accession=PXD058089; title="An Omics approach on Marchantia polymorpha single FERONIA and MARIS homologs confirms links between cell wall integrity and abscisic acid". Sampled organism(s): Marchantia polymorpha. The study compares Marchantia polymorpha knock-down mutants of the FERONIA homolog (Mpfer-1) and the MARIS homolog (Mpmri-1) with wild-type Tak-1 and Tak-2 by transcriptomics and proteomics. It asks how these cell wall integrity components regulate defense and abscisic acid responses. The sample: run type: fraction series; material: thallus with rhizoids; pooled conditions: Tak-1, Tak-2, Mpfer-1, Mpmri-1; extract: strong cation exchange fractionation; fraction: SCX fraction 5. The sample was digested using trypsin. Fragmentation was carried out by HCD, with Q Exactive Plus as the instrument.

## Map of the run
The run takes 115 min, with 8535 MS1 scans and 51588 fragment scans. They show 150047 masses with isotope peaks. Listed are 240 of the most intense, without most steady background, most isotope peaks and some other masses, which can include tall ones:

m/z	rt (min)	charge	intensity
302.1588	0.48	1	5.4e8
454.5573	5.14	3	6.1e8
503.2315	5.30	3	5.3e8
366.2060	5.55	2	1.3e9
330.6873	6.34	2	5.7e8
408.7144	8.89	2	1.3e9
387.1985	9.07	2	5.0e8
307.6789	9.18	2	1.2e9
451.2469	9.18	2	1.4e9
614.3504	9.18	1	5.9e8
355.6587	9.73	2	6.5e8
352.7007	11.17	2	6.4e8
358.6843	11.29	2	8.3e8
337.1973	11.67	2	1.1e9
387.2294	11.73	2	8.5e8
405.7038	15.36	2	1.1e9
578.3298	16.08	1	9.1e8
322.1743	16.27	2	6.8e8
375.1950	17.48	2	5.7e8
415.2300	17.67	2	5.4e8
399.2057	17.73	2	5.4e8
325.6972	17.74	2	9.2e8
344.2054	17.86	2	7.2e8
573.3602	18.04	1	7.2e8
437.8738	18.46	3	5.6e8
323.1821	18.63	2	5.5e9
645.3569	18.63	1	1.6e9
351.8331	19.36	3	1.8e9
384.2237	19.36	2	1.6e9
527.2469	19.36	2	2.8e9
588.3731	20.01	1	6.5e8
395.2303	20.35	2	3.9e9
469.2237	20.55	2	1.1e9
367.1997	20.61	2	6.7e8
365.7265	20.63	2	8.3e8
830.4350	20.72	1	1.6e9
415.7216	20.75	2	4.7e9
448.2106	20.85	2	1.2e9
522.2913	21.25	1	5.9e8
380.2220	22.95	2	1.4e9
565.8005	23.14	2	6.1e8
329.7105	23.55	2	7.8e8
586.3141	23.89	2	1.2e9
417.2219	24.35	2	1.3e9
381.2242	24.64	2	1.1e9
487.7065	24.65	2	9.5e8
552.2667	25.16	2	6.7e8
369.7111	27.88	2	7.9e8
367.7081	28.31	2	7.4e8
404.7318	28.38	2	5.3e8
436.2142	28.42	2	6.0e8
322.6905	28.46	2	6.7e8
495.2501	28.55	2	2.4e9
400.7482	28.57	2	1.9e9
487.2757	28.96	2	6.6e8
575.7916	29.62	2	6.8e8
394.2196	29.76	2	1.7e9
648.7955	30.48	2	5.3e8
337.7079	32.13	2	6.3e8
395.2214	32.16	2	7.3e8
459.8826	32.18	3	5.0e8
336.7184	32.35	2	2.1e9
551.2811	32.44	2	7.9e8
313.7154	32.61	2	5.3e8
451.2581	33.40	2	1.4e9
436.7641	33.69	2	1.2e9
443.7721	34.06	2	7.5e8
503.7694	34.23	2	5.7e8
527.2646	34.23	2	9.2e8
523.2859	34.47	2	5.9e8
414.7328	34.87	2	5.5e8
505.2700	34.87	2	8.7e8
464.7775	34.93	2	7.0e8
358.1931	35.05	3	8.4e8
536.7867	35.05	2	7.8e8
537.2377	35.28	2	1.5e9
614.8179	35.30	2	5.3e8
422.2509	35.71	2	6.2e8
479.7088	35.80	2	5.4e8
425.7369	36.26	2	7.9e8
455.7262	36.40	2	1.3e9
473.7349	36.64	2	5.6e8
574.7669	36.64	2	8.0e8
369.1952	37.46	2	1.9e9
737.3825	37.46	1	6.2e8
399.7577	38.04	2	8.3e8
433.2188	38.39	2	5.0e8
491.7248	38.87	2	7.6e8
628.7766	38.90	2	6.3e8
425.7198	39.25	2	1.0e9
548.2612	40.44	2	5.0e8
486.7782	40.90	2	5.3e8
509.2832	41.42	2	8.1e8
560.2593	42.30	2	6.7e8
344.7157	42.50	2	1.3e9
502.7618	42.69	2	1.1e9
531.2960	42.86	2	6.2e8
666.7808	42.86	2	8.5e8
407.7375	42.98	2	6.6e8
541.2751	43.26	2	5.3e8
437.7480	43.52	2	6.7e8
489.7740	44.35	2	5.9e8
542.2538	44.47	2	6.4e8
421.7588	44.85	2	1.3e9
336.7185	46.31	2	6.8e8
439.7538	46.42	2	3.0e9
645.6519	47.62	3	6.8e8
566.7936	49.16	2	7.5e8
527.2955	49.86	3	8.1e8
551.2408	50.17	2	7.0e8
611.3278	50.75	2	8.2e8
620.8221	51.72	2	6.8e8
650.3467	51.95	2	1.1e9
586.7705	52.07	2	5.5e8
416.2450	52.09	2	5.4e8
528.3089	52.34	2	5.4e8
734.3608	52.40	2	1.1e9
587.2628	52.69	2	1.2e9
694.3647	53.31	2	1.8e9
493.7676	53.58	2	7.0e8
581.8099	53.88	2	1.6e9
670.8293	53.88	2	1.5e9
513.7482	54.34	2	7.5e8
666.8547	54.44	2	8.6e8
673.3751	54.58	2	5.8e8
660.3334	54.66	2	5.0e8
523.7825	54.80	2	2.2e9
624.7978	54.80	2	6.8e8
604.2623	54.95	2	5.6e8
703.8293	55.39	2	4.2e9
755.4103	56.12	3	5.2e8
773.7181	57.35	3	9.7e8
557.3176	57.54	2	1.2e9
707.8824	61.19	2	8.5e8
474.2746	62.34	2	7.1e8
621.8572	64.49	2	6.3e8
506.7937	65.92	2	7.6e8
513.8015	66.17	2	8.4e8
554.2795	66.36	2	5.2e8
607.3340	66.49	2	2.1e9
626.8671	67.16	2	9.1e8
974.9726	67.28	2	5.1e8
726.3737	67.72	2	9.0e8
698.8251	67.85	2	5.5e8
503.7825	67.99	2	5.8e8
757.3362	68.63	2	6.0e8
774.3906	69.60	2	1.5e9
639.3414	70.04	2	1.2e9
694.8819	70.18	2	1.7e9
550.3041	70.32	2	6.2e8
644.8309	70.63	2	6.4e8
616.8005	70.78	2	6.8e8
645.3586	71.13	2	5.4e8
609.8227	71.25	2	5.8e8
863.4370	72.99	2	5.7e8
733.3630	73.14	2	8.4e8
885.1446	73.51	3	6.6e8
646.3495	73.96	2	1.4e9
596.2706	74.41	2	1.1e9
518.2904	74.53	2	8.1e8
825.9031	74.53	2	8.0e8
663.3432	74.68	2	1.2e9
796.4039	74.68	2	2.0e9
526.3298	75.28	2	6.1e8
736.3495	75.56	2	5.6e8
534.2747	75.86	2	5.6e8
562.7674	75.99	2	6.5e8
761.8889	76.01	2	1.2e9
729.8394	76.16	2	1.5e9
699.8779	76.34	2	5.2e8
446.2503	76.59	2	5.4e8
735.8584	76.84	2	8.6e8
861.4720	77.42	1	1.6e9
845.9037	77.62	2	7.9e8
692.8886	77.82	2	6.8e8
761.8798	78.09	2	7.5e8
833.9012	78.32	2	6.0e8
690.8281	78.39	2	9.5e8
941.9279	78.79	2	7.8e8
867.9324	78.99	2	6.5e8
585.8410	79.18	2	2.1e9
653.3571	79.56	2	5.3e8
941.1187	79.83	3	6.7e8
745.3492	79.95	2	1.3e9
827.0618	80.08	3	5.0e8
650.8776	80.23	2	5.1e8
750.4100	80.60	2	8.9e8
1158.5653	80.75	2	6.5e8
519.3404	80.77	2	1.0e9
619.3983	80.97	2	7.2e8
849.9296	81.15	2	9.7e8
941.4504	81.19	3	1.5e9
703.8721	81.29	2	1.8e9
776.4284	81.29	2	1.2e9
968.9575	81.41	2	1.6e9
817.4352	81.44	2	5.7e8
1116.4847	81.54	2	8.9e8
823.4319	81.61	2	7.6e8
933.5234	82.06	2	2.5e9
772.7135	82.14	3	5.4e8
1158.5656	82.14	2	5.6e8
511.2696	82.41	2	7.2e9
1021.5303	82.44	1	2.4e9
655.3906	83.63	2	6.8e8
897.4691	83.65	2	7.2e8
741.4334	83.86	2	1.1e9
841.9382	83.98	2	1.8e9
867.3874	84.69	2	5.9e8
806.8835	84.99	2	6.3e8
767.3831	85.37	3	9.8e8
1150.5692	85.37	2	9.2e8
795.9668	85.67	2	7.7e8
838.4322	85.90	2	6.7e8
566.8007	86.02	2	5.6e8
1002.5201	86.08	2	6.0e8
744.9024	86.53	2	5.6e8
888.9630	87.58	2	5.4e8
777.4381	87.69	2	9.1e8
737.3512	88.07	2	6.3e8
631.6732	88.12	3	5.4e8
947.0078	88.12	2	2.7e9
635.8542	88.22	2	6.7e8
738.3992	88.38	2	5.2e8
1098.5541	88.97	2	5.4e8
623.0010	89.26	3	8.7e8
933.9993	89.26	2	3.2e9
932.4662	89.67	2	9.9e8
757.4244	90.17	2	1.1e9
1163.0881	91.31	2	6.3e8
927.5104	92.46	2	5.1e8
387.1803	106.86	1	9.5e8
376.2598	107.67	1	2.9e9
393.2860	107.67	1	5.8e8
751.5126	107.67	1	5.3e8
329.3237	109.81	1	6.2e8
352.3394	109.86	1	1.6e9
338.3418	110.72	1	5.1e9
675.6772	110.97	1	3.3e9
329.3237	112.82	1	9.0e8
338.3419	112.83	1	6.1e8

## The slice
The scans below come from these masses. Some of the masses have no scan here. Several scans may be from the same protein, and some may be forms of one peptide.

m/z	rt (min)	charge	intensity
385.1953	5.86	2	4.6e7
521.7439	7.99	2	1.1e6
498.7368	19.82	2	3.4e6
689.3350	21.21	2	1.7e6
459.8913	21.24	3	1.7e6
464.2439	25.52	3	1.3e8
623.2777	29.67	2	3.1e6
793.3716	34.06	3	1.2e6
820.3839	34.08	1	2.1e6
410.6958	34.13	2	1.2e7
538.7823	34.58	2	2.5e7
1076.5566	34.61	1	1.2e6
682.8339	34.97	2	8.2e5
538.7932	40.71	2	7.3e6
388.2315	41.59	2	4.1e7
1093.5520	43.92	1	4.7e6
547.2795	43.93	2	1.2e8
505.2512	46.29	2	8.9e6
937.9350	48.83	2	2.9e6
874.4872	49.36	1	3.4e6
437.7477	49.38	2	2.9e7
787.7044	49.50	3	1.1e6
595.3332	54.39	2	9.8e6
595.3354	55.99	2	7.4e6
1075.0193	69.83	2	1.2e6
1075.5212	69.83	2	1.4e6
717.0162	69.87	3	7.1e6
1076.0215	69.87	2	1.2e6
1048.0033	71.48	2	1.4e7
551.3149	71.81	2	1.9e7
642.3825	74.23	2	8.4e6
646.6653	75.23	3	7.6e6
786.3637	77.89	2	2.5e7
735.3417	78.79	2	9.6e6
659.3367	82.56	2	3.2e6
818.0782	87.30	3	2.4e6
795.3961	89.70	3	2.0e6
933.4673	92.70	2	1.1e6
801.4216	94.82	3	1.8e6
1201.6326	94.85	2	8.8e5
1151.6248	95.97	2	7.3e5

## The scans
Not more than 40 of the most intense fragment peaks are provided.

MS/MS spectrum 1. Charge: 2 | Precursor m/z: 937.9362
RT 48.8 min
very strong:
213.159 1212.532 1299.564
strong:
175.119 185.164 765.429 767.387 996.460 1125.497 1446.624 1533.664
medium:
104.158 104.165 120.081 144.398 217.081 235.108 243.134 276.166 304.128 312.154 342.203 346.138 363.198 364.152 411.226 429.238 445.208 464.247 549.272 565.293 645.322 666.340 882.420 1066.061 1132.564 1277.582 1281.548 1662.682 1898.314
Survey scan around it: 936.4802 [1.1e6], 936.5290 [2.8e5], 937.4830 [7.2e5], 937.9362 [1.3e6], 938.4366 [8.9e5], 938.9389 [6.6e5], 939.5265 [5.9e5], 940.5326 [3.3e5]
Marked peaks:
y12: 1299.56
y11: 1212.53
b2: 213.16
a2: 185.16
y9: 996.46
y14: 1533.66
y10: 1125.50
y1: 175.12
y13: 1446.62
y7: 767.39
y3: 363.20
b3: 342.20
y8: 882.42
y5: 565.29
y6: 666.34
y4: 464.25
y2: 276.17
internal SF: 235.11
y12-H2O: 1281.55
internal LE: 243.13
b6-H2O: 645.32
internal ESF-H2O: 346.14
F immonium: 120.08
b4: 429.24
internal ES: 217.08
internal ESF: 364.15
b4-H2O: 411.23
Leading candidate: VLESFSSENDTTTTSTR
Assignment confidence: confident
Lower-ranked matches: none found
Protein: CWF21 domain-containing protein (AXG93_517s1310, A0A176VLH2)

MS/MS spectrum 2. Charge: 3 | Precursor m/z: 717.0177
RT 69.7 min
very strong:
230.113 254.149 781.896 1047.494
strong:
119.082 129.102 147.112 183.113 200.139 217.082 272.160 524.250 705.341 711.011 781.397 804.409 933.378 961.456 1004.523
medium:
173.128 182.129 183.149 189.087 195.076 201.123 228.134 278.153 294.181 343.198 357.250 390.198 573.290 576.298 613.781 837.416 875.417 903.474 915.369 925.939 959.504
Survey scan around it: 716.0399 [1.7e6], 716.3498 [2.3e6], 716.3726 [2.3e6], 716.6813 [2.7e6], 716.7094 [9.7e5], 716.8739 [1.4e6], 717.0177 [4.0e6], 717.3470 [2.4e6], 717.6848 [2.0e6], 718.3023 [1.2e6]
Marked peaks:
precursor-H2O+++: 711.01
y17++: 961.46
a2: 200.14
y1-H2O: 129.10
y1: 147.11
y15++: 875.42
y2: 278.15
b2: 228.13
y16++: 925.94
Leading candidate: QVATAEEKGDTQEIEEIMK
Assignment confidence: probable
Lower-ranked matches: none found
Protein: Helicase ATP-binding domain-containing protein (AXG93_868s1320, A0A176VK41)

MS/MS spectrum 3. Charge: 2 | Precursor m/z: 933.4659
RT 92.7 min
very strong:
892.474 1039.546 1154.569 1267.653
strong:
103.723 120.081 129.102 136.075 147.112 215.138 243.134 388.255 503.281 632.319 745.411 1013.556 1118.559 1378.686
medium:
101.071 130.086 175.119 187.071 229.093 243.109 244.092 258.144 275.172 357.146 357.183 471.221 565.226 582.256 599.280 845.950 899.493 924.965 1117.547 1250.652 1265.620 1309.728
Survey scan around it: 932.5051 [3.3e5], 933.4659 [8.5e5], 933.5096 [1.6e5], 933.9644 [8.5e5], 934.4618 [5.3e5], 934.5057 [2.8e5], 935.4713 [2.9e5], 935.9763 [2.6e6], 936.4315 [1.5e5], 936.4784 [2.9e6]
Marked peaks:
y9: 1154.57
y10: 1267.65
y7: 892.47
y8: 1039.55
y5: 632.32
b2: 243.13
F immonium: 120.08
y6: 745.41
a2: 215.14
y4: 503.28
y1: 147.11
y1-H2O: 129.10
y11-NH3: 1378.69
y3: 388.26
b5: 599.28
b5-NH3: 582.26
b4: 471.22
Q immonium: 101.07
precursor-NH3++: 924.97
internal NN: 229.09
y2-NH3: 258.14
y1-NH3: 130.09
internal NQ: 243.11
b3: 357.18
internal EN: 244.09
y2: 275.17
Leading candidate: LENNQLDFFIEDLQK
Assignment confidence: confident
Lower-ranked matches: none found
Protein: 3-methyl-2-oxobutanoate hydroxymethyltransferase (Mp_6g02560, A0AAF6BMT7)

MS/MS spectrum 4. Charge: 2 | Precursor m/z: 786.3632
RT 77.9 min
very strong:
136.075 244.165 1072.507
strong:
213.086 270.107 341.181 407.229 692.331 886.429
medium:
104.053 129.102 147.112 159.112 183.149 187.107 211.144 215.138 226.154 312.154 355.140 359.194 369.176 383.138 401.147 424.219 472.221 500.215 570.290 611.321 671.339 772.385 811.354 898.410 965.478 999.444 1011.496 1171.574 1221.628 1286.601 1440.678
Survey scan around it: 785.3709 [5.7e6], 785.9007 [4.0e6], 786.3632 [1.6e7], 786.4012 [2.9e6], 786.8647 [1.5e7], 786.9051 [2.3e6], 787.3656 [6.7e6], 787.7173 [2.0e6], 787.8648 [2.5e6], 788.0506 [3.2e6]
Marked peaks:
y8: 1072.51
y2: 244.17
Y immonium: 136.08
internal PD: 213.09
y7: 886.43
y11++: 692.33
internal GPD: 270.11
y3: 407.23
internal PDV: 312.15
b4: 401.15
a5: 472.22
y9: 1171.57
y6: 772.39
internal GPDV: 369.18
M immonium: 104.05
y10: 1286.60
y1: 147.11
b5: 500.22
y2-H2O: 226.15
y5: 671.34
y12: 1440.68
y1-H2O: 129.10
y4: 570.29
b4-H2O: 383.14
Leading candidate: MGPDVWNTTYYPK
Assignment confidence: confident
Lower-ranked matches: none found
Protein: Ribosomal protein L13 (AXG93_2834s1080, A0A176WFI2)

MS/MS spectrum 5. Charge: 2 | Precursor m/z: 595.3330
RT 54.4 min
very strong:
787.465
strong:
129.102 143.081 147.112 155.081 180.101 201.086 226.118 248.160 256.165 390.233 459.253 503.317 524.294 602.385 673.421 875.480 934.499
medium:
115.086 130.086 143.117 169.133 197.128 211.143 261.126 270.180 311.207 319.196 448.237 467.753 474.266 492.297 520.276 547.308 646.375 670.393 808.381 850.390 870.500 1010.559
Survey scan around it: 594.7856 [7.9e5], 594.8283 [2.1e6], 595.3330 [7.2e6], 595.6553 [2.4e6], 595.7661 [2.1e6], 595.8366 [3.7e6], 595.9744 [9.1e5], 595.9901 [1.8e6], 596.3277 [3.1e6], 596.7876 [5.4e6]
Marked peaks:
y8: 787.47
y6: 602.39
y1-H2O: 129.10
y9: 934.50
b3: 256.17
y4: 390.23
y1: 147.11
y5: 503.32
y7: 673.42
y10++: 524.29
b2: 143.08
y2: 248.16
a2: 115.09
y3: 319.20
y9-CH4SO: 870.50
y9++: 467.75
y1-NH3: 130.09
internal LM(+15.99): 261.13
y10-CH4SO++: 492.30
Leading candidate: AALM(+15.99)NAVIAATK
Assignment confidence: confident
Lower-ranked matches: none found
Protein: Pyrroline-5-carboxylate reductase (AXG93_2960s1330, A0A176W7J1)

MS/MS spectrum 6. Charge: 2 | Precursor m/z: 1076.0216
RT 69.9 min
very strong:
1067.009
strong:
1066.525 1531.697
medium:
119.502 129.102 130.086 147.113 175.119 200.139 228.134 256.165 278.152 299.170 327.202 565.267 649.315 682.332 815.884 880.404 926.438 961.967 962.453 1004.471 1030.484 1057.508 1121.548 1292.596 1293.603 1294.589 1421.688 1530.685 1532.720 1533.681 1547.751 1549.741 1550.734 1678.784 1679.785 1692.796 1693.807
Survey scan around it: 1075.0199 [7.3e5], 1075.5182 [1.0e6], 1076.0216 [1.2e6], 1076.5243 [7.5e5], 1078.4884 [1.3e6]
Marked peaks:
y13-NH3: 1532.72
y11 isotope: 1293.60
y2: 278.15
b2: 228.13
y1: 147.11
y1-H2O: 129.10
y13 isotope: 1550.73
a2: 200.14
y13: 1549.74
y11: 1292.60
y14 isotope: 1679.79
y5: 649.32
b3: 299.17
y1-NH3: 130.09
y14: 1678.78
Leading candidate: QVATAEEKGDTQEIEEIMK selected as M+2
Assignment confidence: possible
Lower-ranked matches: QVATAEEKGDTQ(+0.98)EIEEIMK selected as M+1 [unlikely]
Deamidation and a 13C precursor both add about 1 Da.
Protein: Helicase ATP-binding domain-containing protein (AXG93_868s1320, A0A176VK41)

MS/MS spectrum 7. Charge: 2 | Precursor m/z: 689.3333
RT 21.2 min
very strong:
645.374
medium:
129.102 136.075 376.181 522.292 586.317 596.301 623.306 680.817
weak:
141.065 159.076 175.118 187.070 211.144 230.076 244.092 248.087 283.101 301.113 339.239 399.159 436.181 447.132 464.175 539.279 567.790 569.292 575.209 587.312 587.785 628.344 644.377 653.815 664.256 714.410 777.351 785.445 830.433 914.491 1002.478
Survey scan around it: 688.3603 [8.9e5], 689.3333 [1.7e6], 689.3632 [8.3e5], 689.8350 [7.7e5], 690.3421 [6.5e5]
Marked peaks:
y5: 586.32
y11++: 596.30
precursor-NH3++: 680.82
y3: 376.18
b12++: 623.31
Y immonium: 136.08
b2: 187.07
y6: 714.41
y8: 914.49
b4: 301.11
y7: 785.45
a5: 436.18
y2-H2O: 230.08
b3: 244.09
y2: 248.09
y12++: 653.82
internal PI: 211.14
b7: 664.26
y5-NH3: 569.29
y9++: 539.28
b4-H2O: 283.10
internal KPI: 339.24
a2: 159.08
b10: 1002.48
y11-NH3++: 587.79
b5: 464.18
y10++: 567.79
b6-H2O: 575.21
Leading candidate: ADGGYEAKPIKDN
Assignment confidence: confident
Lower-ranked matches: none found
Protein: Fatty acid hydroxylase domain-containing protein (AXG93_1842s1040, A0A176WDW7)

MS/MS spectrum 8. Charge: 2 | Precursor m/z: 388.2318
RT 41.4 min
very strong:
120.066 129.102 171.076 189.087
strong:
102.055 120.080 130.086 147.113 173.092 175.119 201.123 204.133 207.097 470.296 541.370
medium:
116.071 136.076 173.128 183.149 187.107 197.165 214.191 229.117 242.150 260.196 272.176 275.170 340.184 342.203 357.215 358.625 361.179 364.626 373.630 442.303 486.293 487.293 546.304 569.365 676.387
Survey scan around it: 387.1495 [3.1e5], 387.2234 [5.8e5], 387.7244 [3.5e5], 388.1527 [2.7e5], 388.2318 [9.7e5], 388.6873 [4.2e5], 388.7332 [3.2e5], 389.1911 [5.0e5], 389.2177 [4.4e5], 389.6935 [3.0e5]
Marked peaks:
y1: 120.07
y2-H2O: 189.09
y2: 207.10
y1-H2O: 102.06
b4: 470.30
a5: 541.37
b5: 569.37
b3: 357.22
a4: 442.30
internal IDL: 342.20
b3-NH3: 340.18
a2: 214.19
Leading candidate: KIDLVST
Assignment confidence: likely
Lower-ranked matches: none found
Protein: Ribosomal protein L13 (AXG93_2834s1080, A0A176WFI2), if the peptide is right

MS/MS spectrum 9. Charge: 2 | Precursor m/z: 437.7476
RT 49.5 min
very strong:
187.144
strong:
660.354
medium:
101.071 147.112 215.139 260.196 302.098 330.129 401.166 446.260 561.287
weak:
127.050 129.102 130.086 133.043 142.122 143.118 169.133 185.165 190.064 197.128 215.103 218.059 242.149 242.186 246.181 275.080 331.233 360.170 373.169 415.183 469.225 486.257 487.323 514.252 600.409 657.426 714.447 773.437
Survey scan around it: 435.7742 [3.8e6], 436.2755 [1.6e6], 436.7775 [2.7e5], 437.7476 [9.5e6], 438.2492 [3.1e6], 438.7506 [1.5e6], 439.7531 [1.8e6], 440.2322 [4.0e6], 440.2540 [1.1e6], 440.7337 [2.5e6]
Marked peaks:
a2: 187.14
y6: 660.35
b2: 215.14
internal VDDA: 401.17
y5: 561.29
y1: 147.11
y4: 446.26
y2: 260.20
internal DDA: 302.10
internal VDD: 330.13
y3: 331.23
y1-H2O: 129.10
internal DDAL: 415.18
y1-NH3: 130.09
y7: 773.44
internal VD: 215.10
b2-H2O: 197.13
y2-H2O: 242.19
Leading candidate: TIVDDALK
Assignment confidence: confident
Lower-ranked matches: none found
Protein: acetate--CoA ligase (AXG93_1793s1250, A0A176WHU6)

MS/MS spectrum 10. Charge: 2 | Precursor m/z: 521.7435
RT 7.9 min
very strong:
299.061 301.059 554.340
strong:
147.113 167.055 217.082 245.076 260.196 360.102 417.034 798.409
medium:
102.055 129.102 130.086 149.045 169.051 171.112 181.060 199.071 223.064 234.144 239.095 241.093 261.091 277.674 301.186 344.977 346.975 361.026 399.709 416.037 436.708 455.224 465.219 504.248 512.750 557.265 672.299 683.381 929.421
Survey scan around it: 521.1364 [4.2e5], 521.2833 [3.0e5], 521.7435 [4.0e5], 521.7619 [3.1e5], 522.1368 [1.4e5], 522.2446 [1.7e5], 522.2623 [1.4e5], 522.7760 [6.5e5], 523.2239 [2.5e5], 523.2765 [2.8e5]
Marked peaks:
y5: 554.34
a2: 217.08
y7: 798.41
b2: 245.08
y1: 147.11
b3: 360.10
y6: 683.38
y1-H2O: 129.10
y3: 301.19
y7++: 399.71
y8-H2O++: 455.22
y5++: 277.67
E immonium: 102.06
y1-NH3: 130.09
Leading candidate: DEDEPRPGK
Assignment confidence: confident
Lower-ranked matches: none found
Protein: CWF21 domain-containing protein (AXG93_517s1310, A0A176VLH2)

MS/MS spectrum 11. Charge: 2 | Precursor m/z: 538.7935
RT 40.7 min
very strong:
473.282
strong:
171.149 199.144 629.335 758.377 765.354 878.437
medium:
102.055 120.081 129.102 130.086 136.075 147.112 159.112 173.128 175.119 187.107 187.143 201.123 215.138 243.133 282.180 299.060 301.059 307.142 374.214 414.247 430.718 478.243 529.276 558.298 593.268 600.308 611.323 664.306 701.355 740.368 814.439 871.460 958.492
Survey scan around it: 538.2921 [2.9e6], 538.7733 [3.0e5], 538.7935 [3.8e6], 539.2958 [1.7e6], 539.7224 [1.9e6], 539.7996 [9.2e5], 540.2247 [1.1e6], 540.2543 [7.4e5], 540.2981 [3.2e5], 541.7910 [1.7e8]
Marked peaks:
a2: 171.15
b2: 199.14
y7: 765.35
y8: 878.44
y6: 664.31
y8-CH4SO: 814.44
y5: 593.27
y7-CH4SO: 701.36
y1: 175.12
y4: 478.24
y6-CH4SO: 600.31
y4-CH4SO: 414.25
y8-H2O++: 430.72
Leading candidate: VVLTAN(+0.98)GVM(+15.99)R
Assignment confidence: confident
Lower-ranked matches: none found
Protein: acetate--CoA ligase (AXG93_1793s1250, A0A176WHU6)

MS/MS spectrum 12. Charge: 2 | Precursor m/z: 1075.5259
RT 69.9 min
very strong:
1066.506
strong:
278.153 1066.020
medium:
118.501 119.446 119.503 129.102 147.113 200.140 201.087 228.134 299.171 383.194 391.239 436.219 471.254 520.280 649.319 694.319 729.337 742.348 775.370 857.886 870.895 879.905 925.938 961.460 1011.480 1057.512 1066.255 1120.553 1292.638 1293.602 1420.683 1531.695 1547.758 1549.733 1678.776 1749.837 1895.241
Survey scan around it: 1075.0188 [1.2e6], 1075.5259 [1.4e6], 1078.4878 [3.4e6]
Marked peaks:
precursor-NH3++: 1066.51
precursor-H2O++: 1066.02
y2: 278.15
y13: 1549.73
y1: 147.11
a2: 200.14
y4: 520.28
b2: 228.13
y17++: 961.46
b16-H2O++: 870.90
b16++: 879.91
b13++: 694.32
y9: 1120.55
y1-H2O: 129.10
y12: 1420.68
y16++: 925.94
y5: 649.32
y3: 391.24
y14: 1678.78
b3: 299.17
b5: 471.25
y15: 1749.84
b4-NH3: 383.19
b7: 729.34
b10-H2O: 1011.48
b14-NH3++: 742.35
internal AE: 201.09
y13++: 775.37
Leading candidate: QVATAEEKGDTQEIEEIMK selected as M+1
Assignment confidence: confident
Lower-ranked matches: none found
Protein: Helicase ATP-binding domain-containing protein (AXG93_868s1320, A0A176VK41)

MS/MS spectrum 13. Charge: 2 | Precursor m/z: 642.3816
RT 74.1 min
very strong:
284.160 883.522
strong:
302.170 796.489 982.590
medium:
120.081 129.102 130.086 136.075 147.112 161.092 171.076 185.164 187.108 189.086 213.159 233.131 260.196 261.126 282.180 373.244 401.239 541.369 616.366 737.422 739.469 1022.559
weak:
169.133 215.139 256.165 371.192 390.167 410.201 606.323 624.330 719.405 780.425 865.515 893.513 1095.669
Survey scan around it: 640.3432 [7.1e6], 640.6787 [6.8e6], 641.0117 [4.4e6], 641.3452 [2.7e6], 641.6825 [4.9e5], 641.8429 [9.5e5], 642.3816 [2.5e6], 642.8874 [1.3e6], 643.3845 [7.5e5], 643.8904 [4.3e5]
Marked peaks:
y9: 883.52
b3-H2O: 284.16
y8: 796.49
b3: 302.17
y10: 982.59
y5: 541.37
y7: 739.47
internal LV-CO: 185.16
b2: 189.09
b2-H2O: 171.08
y1: 147.11
b4: 401.24
internal LV: 213.16
y1-H2O: 129.10
internal PAL: 282.18
a4: 373.24
a2: 161.09
y2: 260.20
y1-NH3: 130.09
internal VS: 187.11
internal TL: 215.14
y11: 1095.67
y9-H2O: 865.52
b7-H2O: 624.33
Leading candidate: STLVSGPTPALLK
Assignment confidence: confident
Lower-ranked matches: none found
Protein: Pyrroline-5-carboxylate reductase (AXG93_2960s1330, A0A176W7J1)

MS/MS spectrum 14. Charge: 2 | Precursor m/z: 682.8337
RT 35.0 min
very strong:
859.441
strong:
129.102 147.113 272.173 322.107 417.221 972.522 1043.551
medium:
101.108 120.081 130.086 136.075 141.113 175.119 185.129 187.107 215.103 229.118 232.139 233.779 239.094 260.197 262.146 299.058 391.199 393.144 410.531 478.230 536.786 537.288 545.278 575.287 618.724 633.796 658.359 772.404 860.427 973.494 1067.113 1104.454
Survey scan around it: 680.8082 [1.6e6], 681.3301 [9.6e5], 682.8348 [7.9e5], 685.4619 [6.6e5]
Marked peaks:
y8: 859.44
y9: 972.52
y10: 1043.55
b3: 322.11
y4: 417.22
y1: 175.12
y5: 545.28
b4: 393.14
y7: 772.40
y6: 658.36
y2: 232.14
Leading candidate: SSM(+15.99)ALSNLQGQGR
Assignment confidence: confident
Lower-ranked matches: none found
Protein: Lunapark zinc ribbon domain-containing protein (AXG93_3217s1540, A0A176VWK3)

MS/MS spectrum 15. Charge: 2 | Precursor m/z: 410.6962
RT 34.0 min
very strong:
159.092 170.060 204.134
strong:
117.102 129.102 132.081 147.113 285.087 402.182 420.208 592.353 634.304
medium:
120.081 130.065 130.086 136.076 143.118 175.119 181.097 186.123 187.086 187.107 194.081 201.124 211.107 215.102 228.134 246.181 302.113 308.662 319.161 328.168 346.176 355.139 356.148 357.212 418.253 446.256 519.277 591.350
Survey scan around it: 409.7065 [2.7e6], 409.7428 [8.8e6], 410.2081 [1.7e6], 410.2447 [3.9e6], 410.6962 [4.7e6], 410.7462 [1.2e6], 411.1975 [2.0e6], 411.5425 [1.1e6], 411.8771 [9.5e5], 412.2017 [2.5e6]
Marked peaks:
W immonium: 159.09
y2: 204.13
y6: 634.30
y1-H2O: 129.10
y1: 147.11
precursor-NH3++: 402.18
y4: 420.21
y5: 519.28
y3: 319.16
y1-NH3: 130.09
b2: 302.11
y2-NH3: 187.11
y2-H2O: 186.12
internal DV: 215.10
internal VT: 201.12
Leading candidate: WDVTDGK
Assignment confidence: confident
Lower-ranked matches: none found
Protein: acetate--CoA ligase (AXG93_1793s1250, A0A176WHU6)

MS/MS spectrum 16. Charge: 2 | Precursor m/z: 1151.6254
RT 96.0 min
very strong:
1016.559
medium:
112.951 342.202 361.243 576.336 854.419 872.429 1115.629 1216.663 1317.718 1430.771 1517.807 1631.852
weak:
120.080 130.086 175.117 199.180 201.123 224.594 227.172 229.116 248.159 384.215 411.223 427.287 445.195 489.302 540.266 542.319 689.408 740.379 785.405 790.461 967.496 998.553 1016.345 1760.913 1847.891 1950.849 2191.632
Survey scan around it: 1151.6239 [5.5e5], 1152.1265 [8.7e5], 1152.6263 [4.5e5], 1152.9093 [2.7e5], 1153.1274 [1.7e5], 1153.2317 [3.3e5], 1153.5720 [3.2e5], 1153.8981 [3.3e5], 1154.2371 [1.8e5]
Marked peaks:
y9: 1016.56
y12: 1317.72
y11: 1216.66
b3: 342.20
y10: 1115.63
y5: 576.34
b8-H2O: 854.42
b8: 872.43
y3: 361.24
b7: 785.41
y2: 248.16
y7: 790.46
internal LD: 229.12
y6: 689.41
y16: 1760.91
b9-H2O: 967.50
internal LS: 201.12
y9-H2O: 998.55
b2: 227.17
y4: 489.30
b5: 542.32
a2: 199.18
y1-NH3: 130.09
Leading candidate: ILDLSENSLTTVPETLSQLTK
Assignment confidence: confident
Lower-ranked matches: none found
Protein: Pyrroline-5-carboxylate reductase (AXG93_2960s1330, A0A176W7J1)

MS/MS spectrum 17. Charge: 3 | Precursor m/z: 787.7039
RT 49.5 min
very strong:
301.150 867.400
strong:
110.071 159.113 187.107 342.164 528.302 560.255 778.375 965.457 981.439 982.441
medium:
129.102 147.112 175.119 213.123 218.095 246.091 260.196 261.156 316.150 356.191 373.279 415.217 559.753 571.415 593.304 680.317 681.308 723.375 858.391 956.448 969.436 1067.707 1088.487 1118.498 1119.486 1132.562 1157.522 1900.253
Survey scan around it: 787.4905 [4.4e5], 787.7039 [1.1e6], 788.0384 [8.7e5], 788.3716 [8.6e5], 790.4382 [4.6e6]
Marked peaks:
b3: 301.15
y17++: 867.40
a2: 159.11
b2: 187.11
y19++: 965.46
H immonium: 110.07
y7: 680.32
internal NM-CO: 218.10
y10: 969.44
y1-H2O: 129.10
internal NM: 246.09
y12: 1157.52
y17-H2O++: 858.39
y1: 147.11
y19-H2O++: 956.45
y2: 261.16
Leading candidate: SVNMPVPHDVQSTTSTGSTSSNK
Assignment confidence: probable
Lower-ranked matches: none found
Protein: Serine aminopeptidase S33 domain-containing protein (Mp_6g05070, A0AAF6BNP4)

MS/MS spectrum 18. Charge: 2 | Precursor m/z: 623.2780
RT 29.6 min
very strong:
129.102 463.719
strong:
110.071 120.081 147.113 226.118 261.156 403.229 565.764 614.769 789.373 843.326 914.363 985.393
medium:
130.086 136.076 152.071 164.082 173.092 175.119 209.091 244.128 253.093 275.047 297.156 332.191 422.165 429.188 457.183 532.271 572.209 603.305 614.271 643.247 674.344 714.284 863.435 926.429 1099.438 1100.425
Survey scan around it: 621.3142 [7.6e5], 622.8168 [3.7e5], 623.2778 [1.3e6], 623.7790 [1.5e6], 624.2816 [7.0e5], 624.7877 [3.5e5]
Marked peaks:
y1-H2O: 129.10
y9++: 463.72
y1: 147.11
H immonium: 110.07
F immonium: 120.08
y8: 789.37
y2: 261.16
b9: 914.36
precursor-NH3++: 614.77
b8: 843.33
y4: 403.23
b10: 985.39
y11++: 565.76
y7: 674.34
y1-NH3: 130.09
y2-NH3: 244.13
b6: 643.25
b5: 572.21
precursor-H2O++: 614.27
y3: 332.19
b4: 457.18
internal HD: 253.09
b7: 714.28
a4: 429.19
y9: 926.43
y6: 603.31
b11: 1099.44
b8++: 422.17
y5: 532.27
Leading candidate: N(+0.98)GFHDAAEAANK
Assignment confidence: confident
Lower-ranked matches: none found
Protein: 3-methyl-2-oxobutanoate hydroxymethyltransferase (Mp_6g02560, A0AAF6BMT7)

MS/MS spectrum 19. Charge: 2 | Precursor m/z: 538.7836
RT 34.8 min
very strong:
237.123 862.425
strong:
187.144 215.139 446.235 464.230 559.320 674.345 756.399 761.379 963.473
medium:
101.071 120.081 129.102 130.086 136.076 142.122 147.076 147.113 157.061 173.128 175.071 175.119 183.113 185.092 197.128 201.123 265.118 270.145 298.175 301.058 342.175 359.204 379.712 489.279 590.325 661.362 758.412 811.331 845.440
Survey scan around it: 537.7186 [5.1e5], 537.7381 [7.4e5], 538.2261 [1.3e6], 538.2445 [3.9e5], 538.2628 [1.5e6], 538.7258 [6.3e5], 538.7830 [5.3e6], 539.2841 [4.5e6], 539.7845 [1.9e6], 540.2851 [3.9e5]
Marked peaks:
y8: 862.43
a2: 187.14
y7: 761.38
y5: 559.32
y4: 446.24
y9: 963.47
b2: 215.14
y6: 674.35
y1: 175.12
b2-H2O: 197.13
y3: 359.20
internal IS-H2O: 183.11
internal IS: 201.12
internal SP: 185.09
b3-H2O: 298.18
internal IS-CO: 173.13
y3-NH3: 342.18
Leading candidate: ITTSDISPSR
Assignment confidence: confident
Lower-ranked matches: none found
Protein: Pyrroline-5-carboxylate reductase (AXG93_2960s1330, A0A176W7J1)

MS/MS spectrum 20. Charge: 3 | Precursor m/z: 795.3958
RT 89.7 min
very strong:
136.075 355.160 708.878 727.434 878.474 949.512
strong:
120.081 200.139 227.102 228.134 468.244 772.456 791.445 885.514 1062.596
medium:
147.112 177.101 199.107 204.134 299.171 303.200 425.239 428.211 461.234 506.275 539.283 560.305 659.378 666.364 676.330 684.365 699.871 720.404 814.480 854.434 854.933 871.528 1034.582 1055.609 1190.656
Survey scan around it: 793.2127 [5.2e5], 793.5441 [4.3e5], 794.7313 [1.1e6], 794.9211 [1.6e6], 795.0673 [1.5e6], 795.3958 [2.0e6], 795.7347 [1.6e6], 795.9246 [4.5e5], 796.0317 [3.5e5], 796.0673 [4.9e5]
Marked peaks:
Y immonium: 136.08
b2: 228.13
y7: 772.46
a2: 200.14
F immonium: 120.08
y9: 1034.58
y16++ isotope: 854.93
y6: 659.38
y16++: 854.43
y8: 871.53
y5: 560.31
y4: 461.23
y1: 147.11
b3: 299.17
b4: 428.21
b6: 676.33
Leading candidate: NLAEFTPSVDM(+15.99)GAYVIVVNAEK selected as M+1
Assignment confidence: probable
Lower-ranked matches: none found
Protein: Ribosomal protein L13 (AXG93_2834s1080, A0A176WFI2)

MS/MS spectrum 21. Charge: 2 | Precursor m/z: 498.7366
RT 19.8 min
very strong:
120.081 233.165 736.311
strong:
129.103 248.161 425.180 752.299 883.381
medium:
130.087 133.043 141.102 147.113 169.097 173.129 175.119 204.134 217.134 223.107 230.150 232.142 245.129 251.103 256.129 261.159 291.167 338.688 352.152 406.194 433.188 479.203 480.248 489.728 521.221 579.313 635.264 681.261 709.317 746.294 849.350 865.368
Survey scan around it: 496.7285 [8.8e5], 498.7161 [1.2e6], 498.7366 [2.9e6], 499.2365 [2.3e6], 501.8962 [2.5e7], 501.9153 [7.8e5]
Marked peaks:
y7: 736.31
F immonium: 120.08
a2: 233.17
y8: 883.38
y1-H2O: 129.10
y3: 291.17
y1: 147.11
y6: 635.26
b2: 261.16
y8-H2O++: 433.19
y8-H2O: 865.37
y5: 521.22
y4: 406.19
y1-NH3: 130.09
precursor-H2O++: 489.73
y2: 204.13
Leading candidate: IFTNDDSGK
Assignment confidence: confident
Lower-ranked matches: none found
Protein: D-aminoacyl-tRNA deacylase (Mp_1g09330, A0AAF6AN85)

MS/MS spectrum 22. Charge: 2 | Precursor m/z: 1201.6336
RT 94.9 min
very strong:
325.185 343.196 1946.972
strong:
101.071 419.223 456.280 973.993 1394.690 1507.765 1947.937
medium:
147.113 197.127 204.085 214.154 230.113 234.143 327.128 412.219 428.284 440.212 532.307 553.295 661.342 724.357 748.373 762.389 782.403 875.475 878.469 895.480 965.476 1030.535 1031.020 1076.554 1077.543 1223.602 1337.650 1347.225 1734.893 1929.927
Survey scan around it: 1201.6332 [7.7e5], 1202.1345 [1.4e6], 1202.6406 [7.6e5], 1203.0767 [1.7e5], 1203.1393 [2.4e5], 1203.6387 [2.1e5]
Marked peaks:
b3: 343.20
b3-H2O: 325.19
y18: 1946.97
Q immonium: 101.07
y13: 1394.69
y14: 1507.77
y18++: 973.99
y4: 419.22
b4: 456.28
y10: 1076.55
b2-H2O: 197.13
internal IPDN: 440.21
internal PDNIL: 553.30
y7: 762.39
y5: 532.31
a4: 428.28
internal PDN: 327.13
y2: 234.14
b8: 895.48
y18-NH3: 1929.93
y18-NH3++: 965.48
y19++: 1030.54
y6: 661.34
y12: 1337.65
y1: 147.11
y16: 1734.89
b7: 782.40
b8-NH3: 878.47
y8: 875.48
internal TQ: 230.11
Leading candidate: LTQIPDNILGNFSNLTELNASK
Assignment confidence: confident
Lower-ranked matches: none found
Protein: Pyrroline-5-carboxylate reductase (AXG93_2960s1330, A0A176W7J1)

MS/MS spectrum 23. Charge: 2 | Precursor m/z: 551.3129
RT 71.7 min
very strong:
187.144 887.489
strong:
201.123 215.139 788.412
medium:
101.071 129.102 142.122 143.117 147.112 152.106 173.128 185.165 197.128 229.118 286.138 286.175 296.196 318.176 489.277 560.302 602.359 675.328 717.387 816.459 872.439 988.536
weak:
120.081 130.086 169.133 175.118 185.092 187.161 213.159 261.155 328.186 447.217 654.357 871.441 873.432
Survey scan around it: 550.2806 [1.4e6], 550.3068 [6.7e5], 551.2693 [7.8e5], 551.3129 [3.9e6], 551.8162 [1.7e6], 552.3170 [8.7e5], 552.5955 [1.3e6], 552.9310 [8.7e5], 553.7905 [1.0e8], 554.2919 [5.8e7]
Marked peaks:
a2: 187.14
y8: 887.49
b2: 215.14
y7: 788.41
internal TV: 201.12
y6: 675.33
b3-H2O: 296.20
b2-H2O: 197.13
y9: 988.54
y3: 318.18
y5: 560.30
internal VL-CO: 185.17
y1: 147.11
y1-H2O: 129.10
internal TV-CO: 173.13
internal LD: 229.12
y4: 447.22
internal VL: 213.16
y2: 261.16
y1-NH3: 130.09
internal VLD: 328.19
Leading candidate: LTVLDLEGNK
Assignment confidence: confident
Lower-ranked matches: none found
Protein: Pyrroline-5-carboxylate reductase (AXG93_2960s1330, A0A176W7J1)

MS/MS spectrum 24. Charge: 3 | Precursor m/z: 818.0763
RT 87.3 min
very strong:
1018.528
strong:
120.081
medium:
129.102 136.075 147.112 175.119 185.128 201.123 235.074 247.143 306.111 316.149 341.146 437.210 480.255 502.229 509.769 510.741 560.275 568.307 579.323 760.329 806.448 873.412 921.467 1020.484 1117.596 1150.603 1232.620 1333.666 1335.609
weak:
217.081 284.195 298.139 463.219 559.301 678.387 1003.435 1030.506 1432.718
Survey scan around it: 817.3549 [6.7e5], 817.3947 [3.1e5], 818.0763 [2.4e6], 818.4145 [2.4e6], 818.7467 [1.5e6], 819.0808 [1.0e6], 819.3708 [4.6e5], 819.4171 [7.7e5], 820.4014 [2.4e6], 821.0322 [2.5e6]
Marked peaks:
y9: 1018.53
F immonium: 120.08
y9++: 509.77
b9: 873.41
b2: 235.07
y12: 1333.67
b3: 306.11
b8: 760.33
b10: 1020.48
y7: 806.45
y10: 1117.60
y1: 175.12
y11: 1232.62
y4: 480.26
y5: 579.32
internal PDQ: 341.15
b5: 502.23
internal VTD: 316.15
Y immonium: 136.08
y8: 921.47
b13: 1335.61
internal PVSGNI: 568.31
internal VT: 201.12
internal FV: 247.14
internal FVTD: 463.22
internal TD: 217.08
y10++: 559.30
y6: 678.39
internal VTD-H2O: 298.14
Leading candidate: M(+15.99)SAPVSGNIFVTDVPDQVVYAAR
Assignment confidence: confident
Lower-ranked matches: none found
Protein: Pyrroline-5-carboxylate reductase (AXG93_2960s1330, A0A176W7J1)

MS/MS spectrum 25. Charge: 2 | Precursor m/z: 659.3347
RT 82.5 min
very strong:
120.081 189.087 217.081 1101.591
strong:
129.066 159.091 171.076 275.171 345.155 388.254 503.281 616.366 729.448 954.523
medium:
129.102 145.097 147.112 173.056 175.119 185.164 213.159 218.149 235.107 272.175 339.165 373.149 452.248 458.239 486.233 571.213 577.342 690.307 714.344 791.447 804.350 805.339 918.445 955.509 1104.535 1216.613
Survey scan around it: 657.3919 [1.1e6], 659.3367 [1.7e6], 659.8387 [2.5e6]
Marked peaks: no ion series assigned
Leading candidate: none found

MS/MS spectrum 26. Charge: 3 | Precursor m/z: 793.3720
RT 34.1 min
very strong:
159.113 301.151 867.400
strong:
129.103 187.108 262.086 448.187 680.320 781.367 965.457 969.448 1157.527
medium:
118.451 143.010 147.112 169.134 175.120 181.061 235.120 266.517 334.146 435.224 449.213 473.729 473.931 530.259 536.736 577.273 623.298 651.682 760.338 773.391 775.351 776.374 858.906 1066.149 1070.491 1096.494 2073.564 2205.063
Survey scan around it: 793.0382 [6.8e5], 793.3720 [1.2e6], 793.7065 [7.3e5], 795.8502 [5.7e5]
Marked peaks:
y17++: 867.40
a2: 159.11
b3: 301.15
internal NM(+15.99): 262.09
y19++: 965.46
y10: 969.45
b4: 448.19
y7: 680.32
b2: 187.11
y1-H2O: 129.10
y12: 1157.53
y8: 781.37
internal PHDVQ: 577.27
y11: 1070.49
y6: 623.30
internal VPHD: 449.21
y1: 147.11
y4: 435.22
internal PH: 235.12
Leading candidate: SVNM(+15.99)PVPHDVQSTTSTGSTSSNK selected as M+1
Assignment confidence: confident
Lower-ranked matches: none found
Protein: Serine aminopeptidase S33 domain-containing protein (Mp_6g05070, A0AAF6BNP4)

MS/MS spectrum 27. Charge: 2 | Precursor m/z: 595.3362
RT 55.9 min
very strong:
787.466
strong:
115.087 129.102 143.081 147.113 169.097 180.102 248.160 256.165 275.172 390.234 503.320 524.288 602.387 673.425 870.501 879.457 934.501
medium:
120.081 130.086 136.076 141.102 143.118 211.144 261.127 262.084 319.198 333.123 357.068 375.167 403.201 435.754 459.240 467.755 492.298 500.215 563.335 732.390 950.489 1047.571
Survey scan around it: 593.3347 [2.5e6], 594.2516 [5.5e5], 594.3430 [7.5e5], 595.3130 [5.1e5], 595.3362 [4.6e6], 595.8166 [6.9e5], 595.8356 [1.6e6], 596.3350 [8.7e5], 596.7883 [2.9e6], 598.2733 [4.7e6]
The same precursor as scan 5, but 2 min later. Recurring here: scan 5's y3, y4, y5, y6, y7, y8, y9 and y9++.
Marked peaks:
y8: 787.47
y6: 602.39
y9: 934.50
b3: 256.17
y5: 503.32
y4: 390.23
y2: 248.16
y7: 673.43
b2: 143.08
y9-CH4SO: 870.50
y1-H2O: 129.10
y1: 147.11
a2: 115.09
y3: 319.20
internal LM(+15.99): 261.13
y9++: 467.76
precursor-CH4SO++: 563.34
internal M(+15.99)NA: 333.12
b4: 403.20
b5-NH3: 500.22
internal M(+15.99)N: 262.08
y1-NH3: 130.09
y9-CH4SO++: 435.75
internal LM(+15.99)N: 375.17
y9-NH3++: 459.24
Leading candidate: AALM(+15.99)NAVIAATK
Assignment confidence: confident
Lower-ranked matches: none found
Protein: Pyrroline-5-carboxylate reductase (AXG93_2960s1330, A0A176W7J1)

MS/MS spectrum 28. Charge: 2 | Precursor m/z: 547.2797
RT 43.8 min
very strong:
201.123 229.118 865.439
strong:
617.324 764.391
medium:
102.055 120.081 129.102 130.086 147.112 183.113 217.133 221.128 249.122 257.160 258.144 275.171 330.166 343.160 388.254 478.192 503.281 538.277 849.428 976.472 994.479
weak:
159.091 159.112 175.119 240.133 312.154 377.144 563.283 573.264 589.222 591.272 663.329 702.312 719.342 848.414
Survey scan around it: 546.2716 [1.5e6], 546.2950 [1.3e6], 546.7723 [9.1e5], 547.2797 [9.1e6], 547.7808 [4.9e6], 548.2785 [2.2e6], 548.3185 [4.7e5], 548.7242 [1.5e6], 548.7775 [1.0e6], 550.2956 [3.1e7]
Marked peaks:
a2: 201.12
y7: 865.44
b2: 229.12
y5: 617.32
y6: 764.39
y8: 994.48
y1: 147.11
internal TF-CO: 221.13
F immonium: 120.08
y2: 275.17
E immonium: 102.06
y3: 388.25
y1-H2O: 129.10
y8-H2O: 976.47
y2-NH3: 258.14
y4: 503.28
internal TFND: 478.19
internal TF: 249.12
y2-H2O: 257.16
y1-NH3: 130.09
b3: 330.17
internal NDL: 343.16
precursor-H2O++: 538.28
b5: 591.27
internal FND: 377.14
b5-H2O: 573.26
y7-NH3: 848.41
a5: 563.28
b3-H2O: 312.15
Leading candidate: VETFNDLQK
Assignment confidence: confident
Lower-ranked matches: none found
Protein: Ribosomal protein L13 (AXG93_2834s1080, A0A176WFI2)

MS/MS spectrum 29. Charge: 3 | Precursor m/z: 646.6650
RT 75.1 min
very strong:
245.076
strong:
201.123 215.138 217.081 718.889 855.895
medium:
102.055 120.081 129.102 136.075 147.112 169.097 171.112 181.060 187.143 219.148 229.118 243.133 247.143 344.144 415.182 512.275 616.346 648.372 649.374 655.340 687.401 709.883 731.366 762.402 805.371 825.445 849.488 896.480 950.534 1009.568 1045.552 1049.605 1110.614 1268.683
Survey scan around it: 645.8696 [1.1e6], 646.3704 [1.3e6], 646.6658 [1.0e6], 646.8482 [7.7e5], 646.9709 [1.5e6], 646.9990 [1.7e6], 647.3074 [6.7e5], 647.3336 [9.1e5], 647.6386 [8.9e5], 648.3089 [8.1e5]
Marked peaks:
b2: 245.08
y14++: 718.89
internal EV-CO: 201.12
a2: 217.08
internal TI: 215.14
internal EL: 243.13
y8: 896.48
b3: 344.14
y7: 825.45
y15++: 762.40
y1: 147.11
y12: 1268.68
internal PA: 169.10
y5: 655.34
y10: 1110.61
y1-H2O: 129.10
y9: 1009.57
internal TI-CO: 187.14
internal EV: 229.12
internal VA: 171.11
E immonium: 102.06
b4: 415.18
y14-H2O++: 709.88
Leading candidate: DEVASPAGTTIAGIHELEK
Assignment confidence: confident
Lower-ranked matches: none found
Protein: Pyrroline-5-carboxylate reductase (AXG93_2960s1330, A0A176W7J1)

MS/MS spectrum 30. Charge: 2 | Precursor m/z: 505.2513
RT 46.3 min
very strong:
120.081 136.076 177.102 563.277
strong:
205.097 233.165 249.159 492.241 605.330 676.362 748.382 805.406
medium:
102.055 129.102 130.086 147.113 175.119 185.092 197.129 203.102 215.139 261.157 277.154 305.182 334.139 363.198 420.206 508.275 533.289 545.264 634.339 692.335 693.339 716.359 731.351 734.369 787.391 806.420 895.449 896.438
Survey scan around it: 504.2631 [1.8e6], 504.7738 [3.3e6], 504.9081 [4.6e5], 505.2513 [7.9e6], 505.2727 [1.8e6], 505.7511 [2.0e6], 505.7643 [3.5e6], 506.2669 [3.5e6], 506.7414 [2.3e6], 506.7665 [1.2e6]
Marked peaks:
a2: 177.10
F immonium: 120.08
y5: 563.28
b2: 205.10
y6: 676.36
y7: 805.41
y4: 492.24
y3: 363.20
b3: 334.14
y1: 175.12
E immonium: 102.06
y5-H2O: 545.26
y7-H2O: 787.39
Leading candidate: GFELAESTR
Assignment confidence: confident
Lower-ranked matches: none found
Protein: Pyrroline-5-carboxylate reductase (AXG93_2960s1330, A0A176W7J1)

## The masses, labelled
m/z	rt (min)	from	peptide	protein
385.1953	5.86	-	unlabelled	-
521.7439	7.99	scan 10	DEDEPRPGK	CWF21 domain-containing protein (A0A176VLH2)
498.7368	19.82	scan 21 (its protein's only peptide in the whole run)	IFTNDDSGK	D-aminoacyl-tRNA deacylase (A0AAF6AN85) (rests on one peptide)
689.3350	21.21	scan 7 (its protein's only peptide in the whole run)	ADGGYEAKPIKDN	Fatty acid hydroxylase domain-containing protein (A0A176WDW7) (rests on one peptide)
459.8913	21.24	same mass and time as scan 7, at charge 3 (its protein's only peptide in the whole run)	ADGGYEAKPIKDN	Fatty acid hydroxylase domain-containing protein (A0A176WDW7) (rests on one peptide)
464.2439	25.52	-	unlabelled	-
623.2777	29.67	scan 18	N(+0.98)GFHDAAEAANK	3-methyl-2-oxobutanoate hydroxymethyltransferase (A0AAF6BMT7)
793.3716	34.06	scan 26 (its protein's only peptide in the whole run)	SVNM(+15.99)PVPHDVQSTTSTGSTSSNK selected as M+1	Serine aminopeptidase S33 domain-containing protein (A0AAF6BNP4) (rests on one peptide)
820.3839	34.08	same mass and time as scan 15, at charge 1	WDVTDGK	acetate--CoA ligase (A0A176WHU6)
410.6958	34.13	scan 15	WDVTDGK	acetate--CoA ligase (A0A176WHU6)
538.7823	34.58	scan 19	ITTSDISPSR	Pyrroline-5-carboxylate reductase (A0A176W7J1)
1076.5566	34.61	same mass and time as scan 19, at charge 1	ITTSDISPSR	Pyrroline-5-carboxylate reductase (A0A176W7J1)
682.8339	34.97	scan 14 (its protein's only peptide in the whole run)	SSM(+15.99)ALSNLQGQGR	Lunapark zinc ribbon domain-containing protein (A0A176VWK3) (rests on one peptide)
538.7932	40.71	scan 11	VVLTAN(+0.98)GVM(+15.99)R	acetate--CoA ligase (A0A176WHU6)
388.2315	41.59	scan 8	KIDLVST (uncertain)	Ribosomal protein L13 (A0A176WFI2), if the peptide is right
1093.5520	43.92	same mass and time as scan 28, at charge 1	VETFNDLQK	Ribosomal protein L13 (A0A176WFI2)
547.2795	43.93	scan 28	VETFNDLQK	Ribosomal protein L13 (A0A176WFI2)
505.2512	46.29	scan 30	GFELAESTR	Pyrroline-5-carboxylate reductase (A0A176W7J1)
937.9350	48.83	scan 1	VLESFSSENDTTTTSTR	CWF21 domain-containing protein (A0A176VLH2)
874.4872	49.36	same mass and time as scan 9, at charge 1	TIVDDALK	acetate--CoA ligase (A0A176WHU6)
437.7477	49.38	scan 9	TIVDDALK	acetate--CoA ligase (A0A176WHU6)
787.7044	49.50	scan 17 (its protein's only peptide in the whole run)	SVNMPVPHDVQSTTSTGSTSSNK	Serine aminopeptidase S33 domain-containing protein (A0AAF6BNP4) (rests on one peptide)
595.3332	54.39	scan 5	AALM(+15.99)NAVIAATK	Pyrroline-5-carboxylate reductase (A0A176W7J1)
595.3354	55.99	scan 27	AALM(+15.99)NAVIAATK	Pyrroline-5-carboxylate reductase (A0A176W7J1)
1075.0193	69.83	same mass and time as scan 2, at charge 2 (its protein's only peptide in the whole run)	QVATAEEKGDTQEIEEIMK	Helicase ATP-binding domain-containing protein (A0A176VK41) (rests on one peptide)
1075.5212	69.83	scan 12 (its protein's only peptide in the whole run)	QVATAEEKGDTQEIEEIMK selected as M+1	Helicase ATP-binding domain-containing protein (A0A176VK41) (rests on one peptide)
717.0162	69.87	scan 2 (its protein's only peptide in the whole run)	QVATAEEKGDTQEIEEIMK	Helicase ATP-binding domain-containing protein (A0A176VK41) (rests on one peptide)
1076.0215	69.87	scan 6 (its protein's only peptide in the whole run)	QVATAEEKGDTQEIEEIMK selected as M+2 (uncertain)	Helicase ATP-binding domain-containing protein (A0A176VK41) (rests on one peptide)
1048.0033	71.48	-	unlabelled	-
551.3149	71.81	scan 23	LTVLDLEGNK	Pyrroline-5-carboxylate reductase (A0A176W7J1)
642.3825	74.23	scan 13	STLVSGPTPALLK	Pyrroline-5-carboxylate reductase (A0A176W7J1)
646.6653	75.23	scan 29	DEVASPAGTTIAGIHELEK	Pyrroline-5-carboxylate reductase (A0A176W7J1)
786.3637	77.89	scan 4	MGPDVWNTTYYPK	Ribosomal protein L13 (A0A176WFI2)
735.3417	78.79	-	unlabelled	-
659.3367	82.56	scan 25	unlabelled	-
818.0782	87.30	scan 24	M(+15.99)SAPVSGNIFVTDVPDQVVYAAR	Pyrroline-5-carboxylate reductase (A0A176W7J1)
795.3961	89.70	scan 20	NLAEFTPSVDM(+15.99)GAYVIVVNAEK selected as M+1	Ribosomal protein L13 (A0A176WFI2)
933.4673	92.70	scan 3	LENNQLDFFIEDLQK	3-methyl-2-oxobutanoate hydroxymethyltransferase (A0AAF6BMT7)
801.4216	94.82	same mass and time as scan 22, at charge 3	LTQIPDNILGNFSNLTELNASK	Pyrroline-5-carboxylate reductase (A0A176W7J1)
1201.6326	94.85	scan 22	LTQIPDNILGNFSNLTELNASK	Pyrroline-5-carboxylate reductase (A0A176W7J1)
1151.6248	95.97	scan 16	ILDLSENSLTTVPETLSQLTK	Pyrroline-5-carboxylate reductase (A0A176W7J1)

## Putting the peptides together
- Scans 1 and 10: 2 peptides of CWF21 domain-containing protein (AXG93_517s1310, A0A176VLH2). These scans cover residues 95-111 and 372-380 of its 398 residues.
- Scans 3 and 18: 2 peptides of 3-methyl-2-oxobutanoate hydroxymethyltransferase (Mp_6g02560, A0AAF6BMT7). These scans cover residues 357-383 of its 401 residues.
- Scans 4, 20 and 28: 3 peptides of Ribosomal protein L13 (AXG93_2834s1080, A0A176WFI2). These scans cover residues 65-77, 113-134 and 159-167 of its 235 residues. Scan 8 may belong here too.
- Scans 5, 13, 16, 19, 22, 23, 24, 27, 29 and 30: 9 peptides of Pyrroline-5-carboxylate reductase (AXG93_2960s1330, A0A176W7J1). These scans cover residues 150-181, 303-315, 330-352, 500-520, 665-673, 701-710, 941-959 and 964-975 of its 982 residues.
- Scans 9, 11 and 15: 3 peptides of acetate--CoA ligase (AXG93_1793s1250, A0A176WHU6). These scans cover residues 228-234, 365-374 and 383-390 of its 836 residues.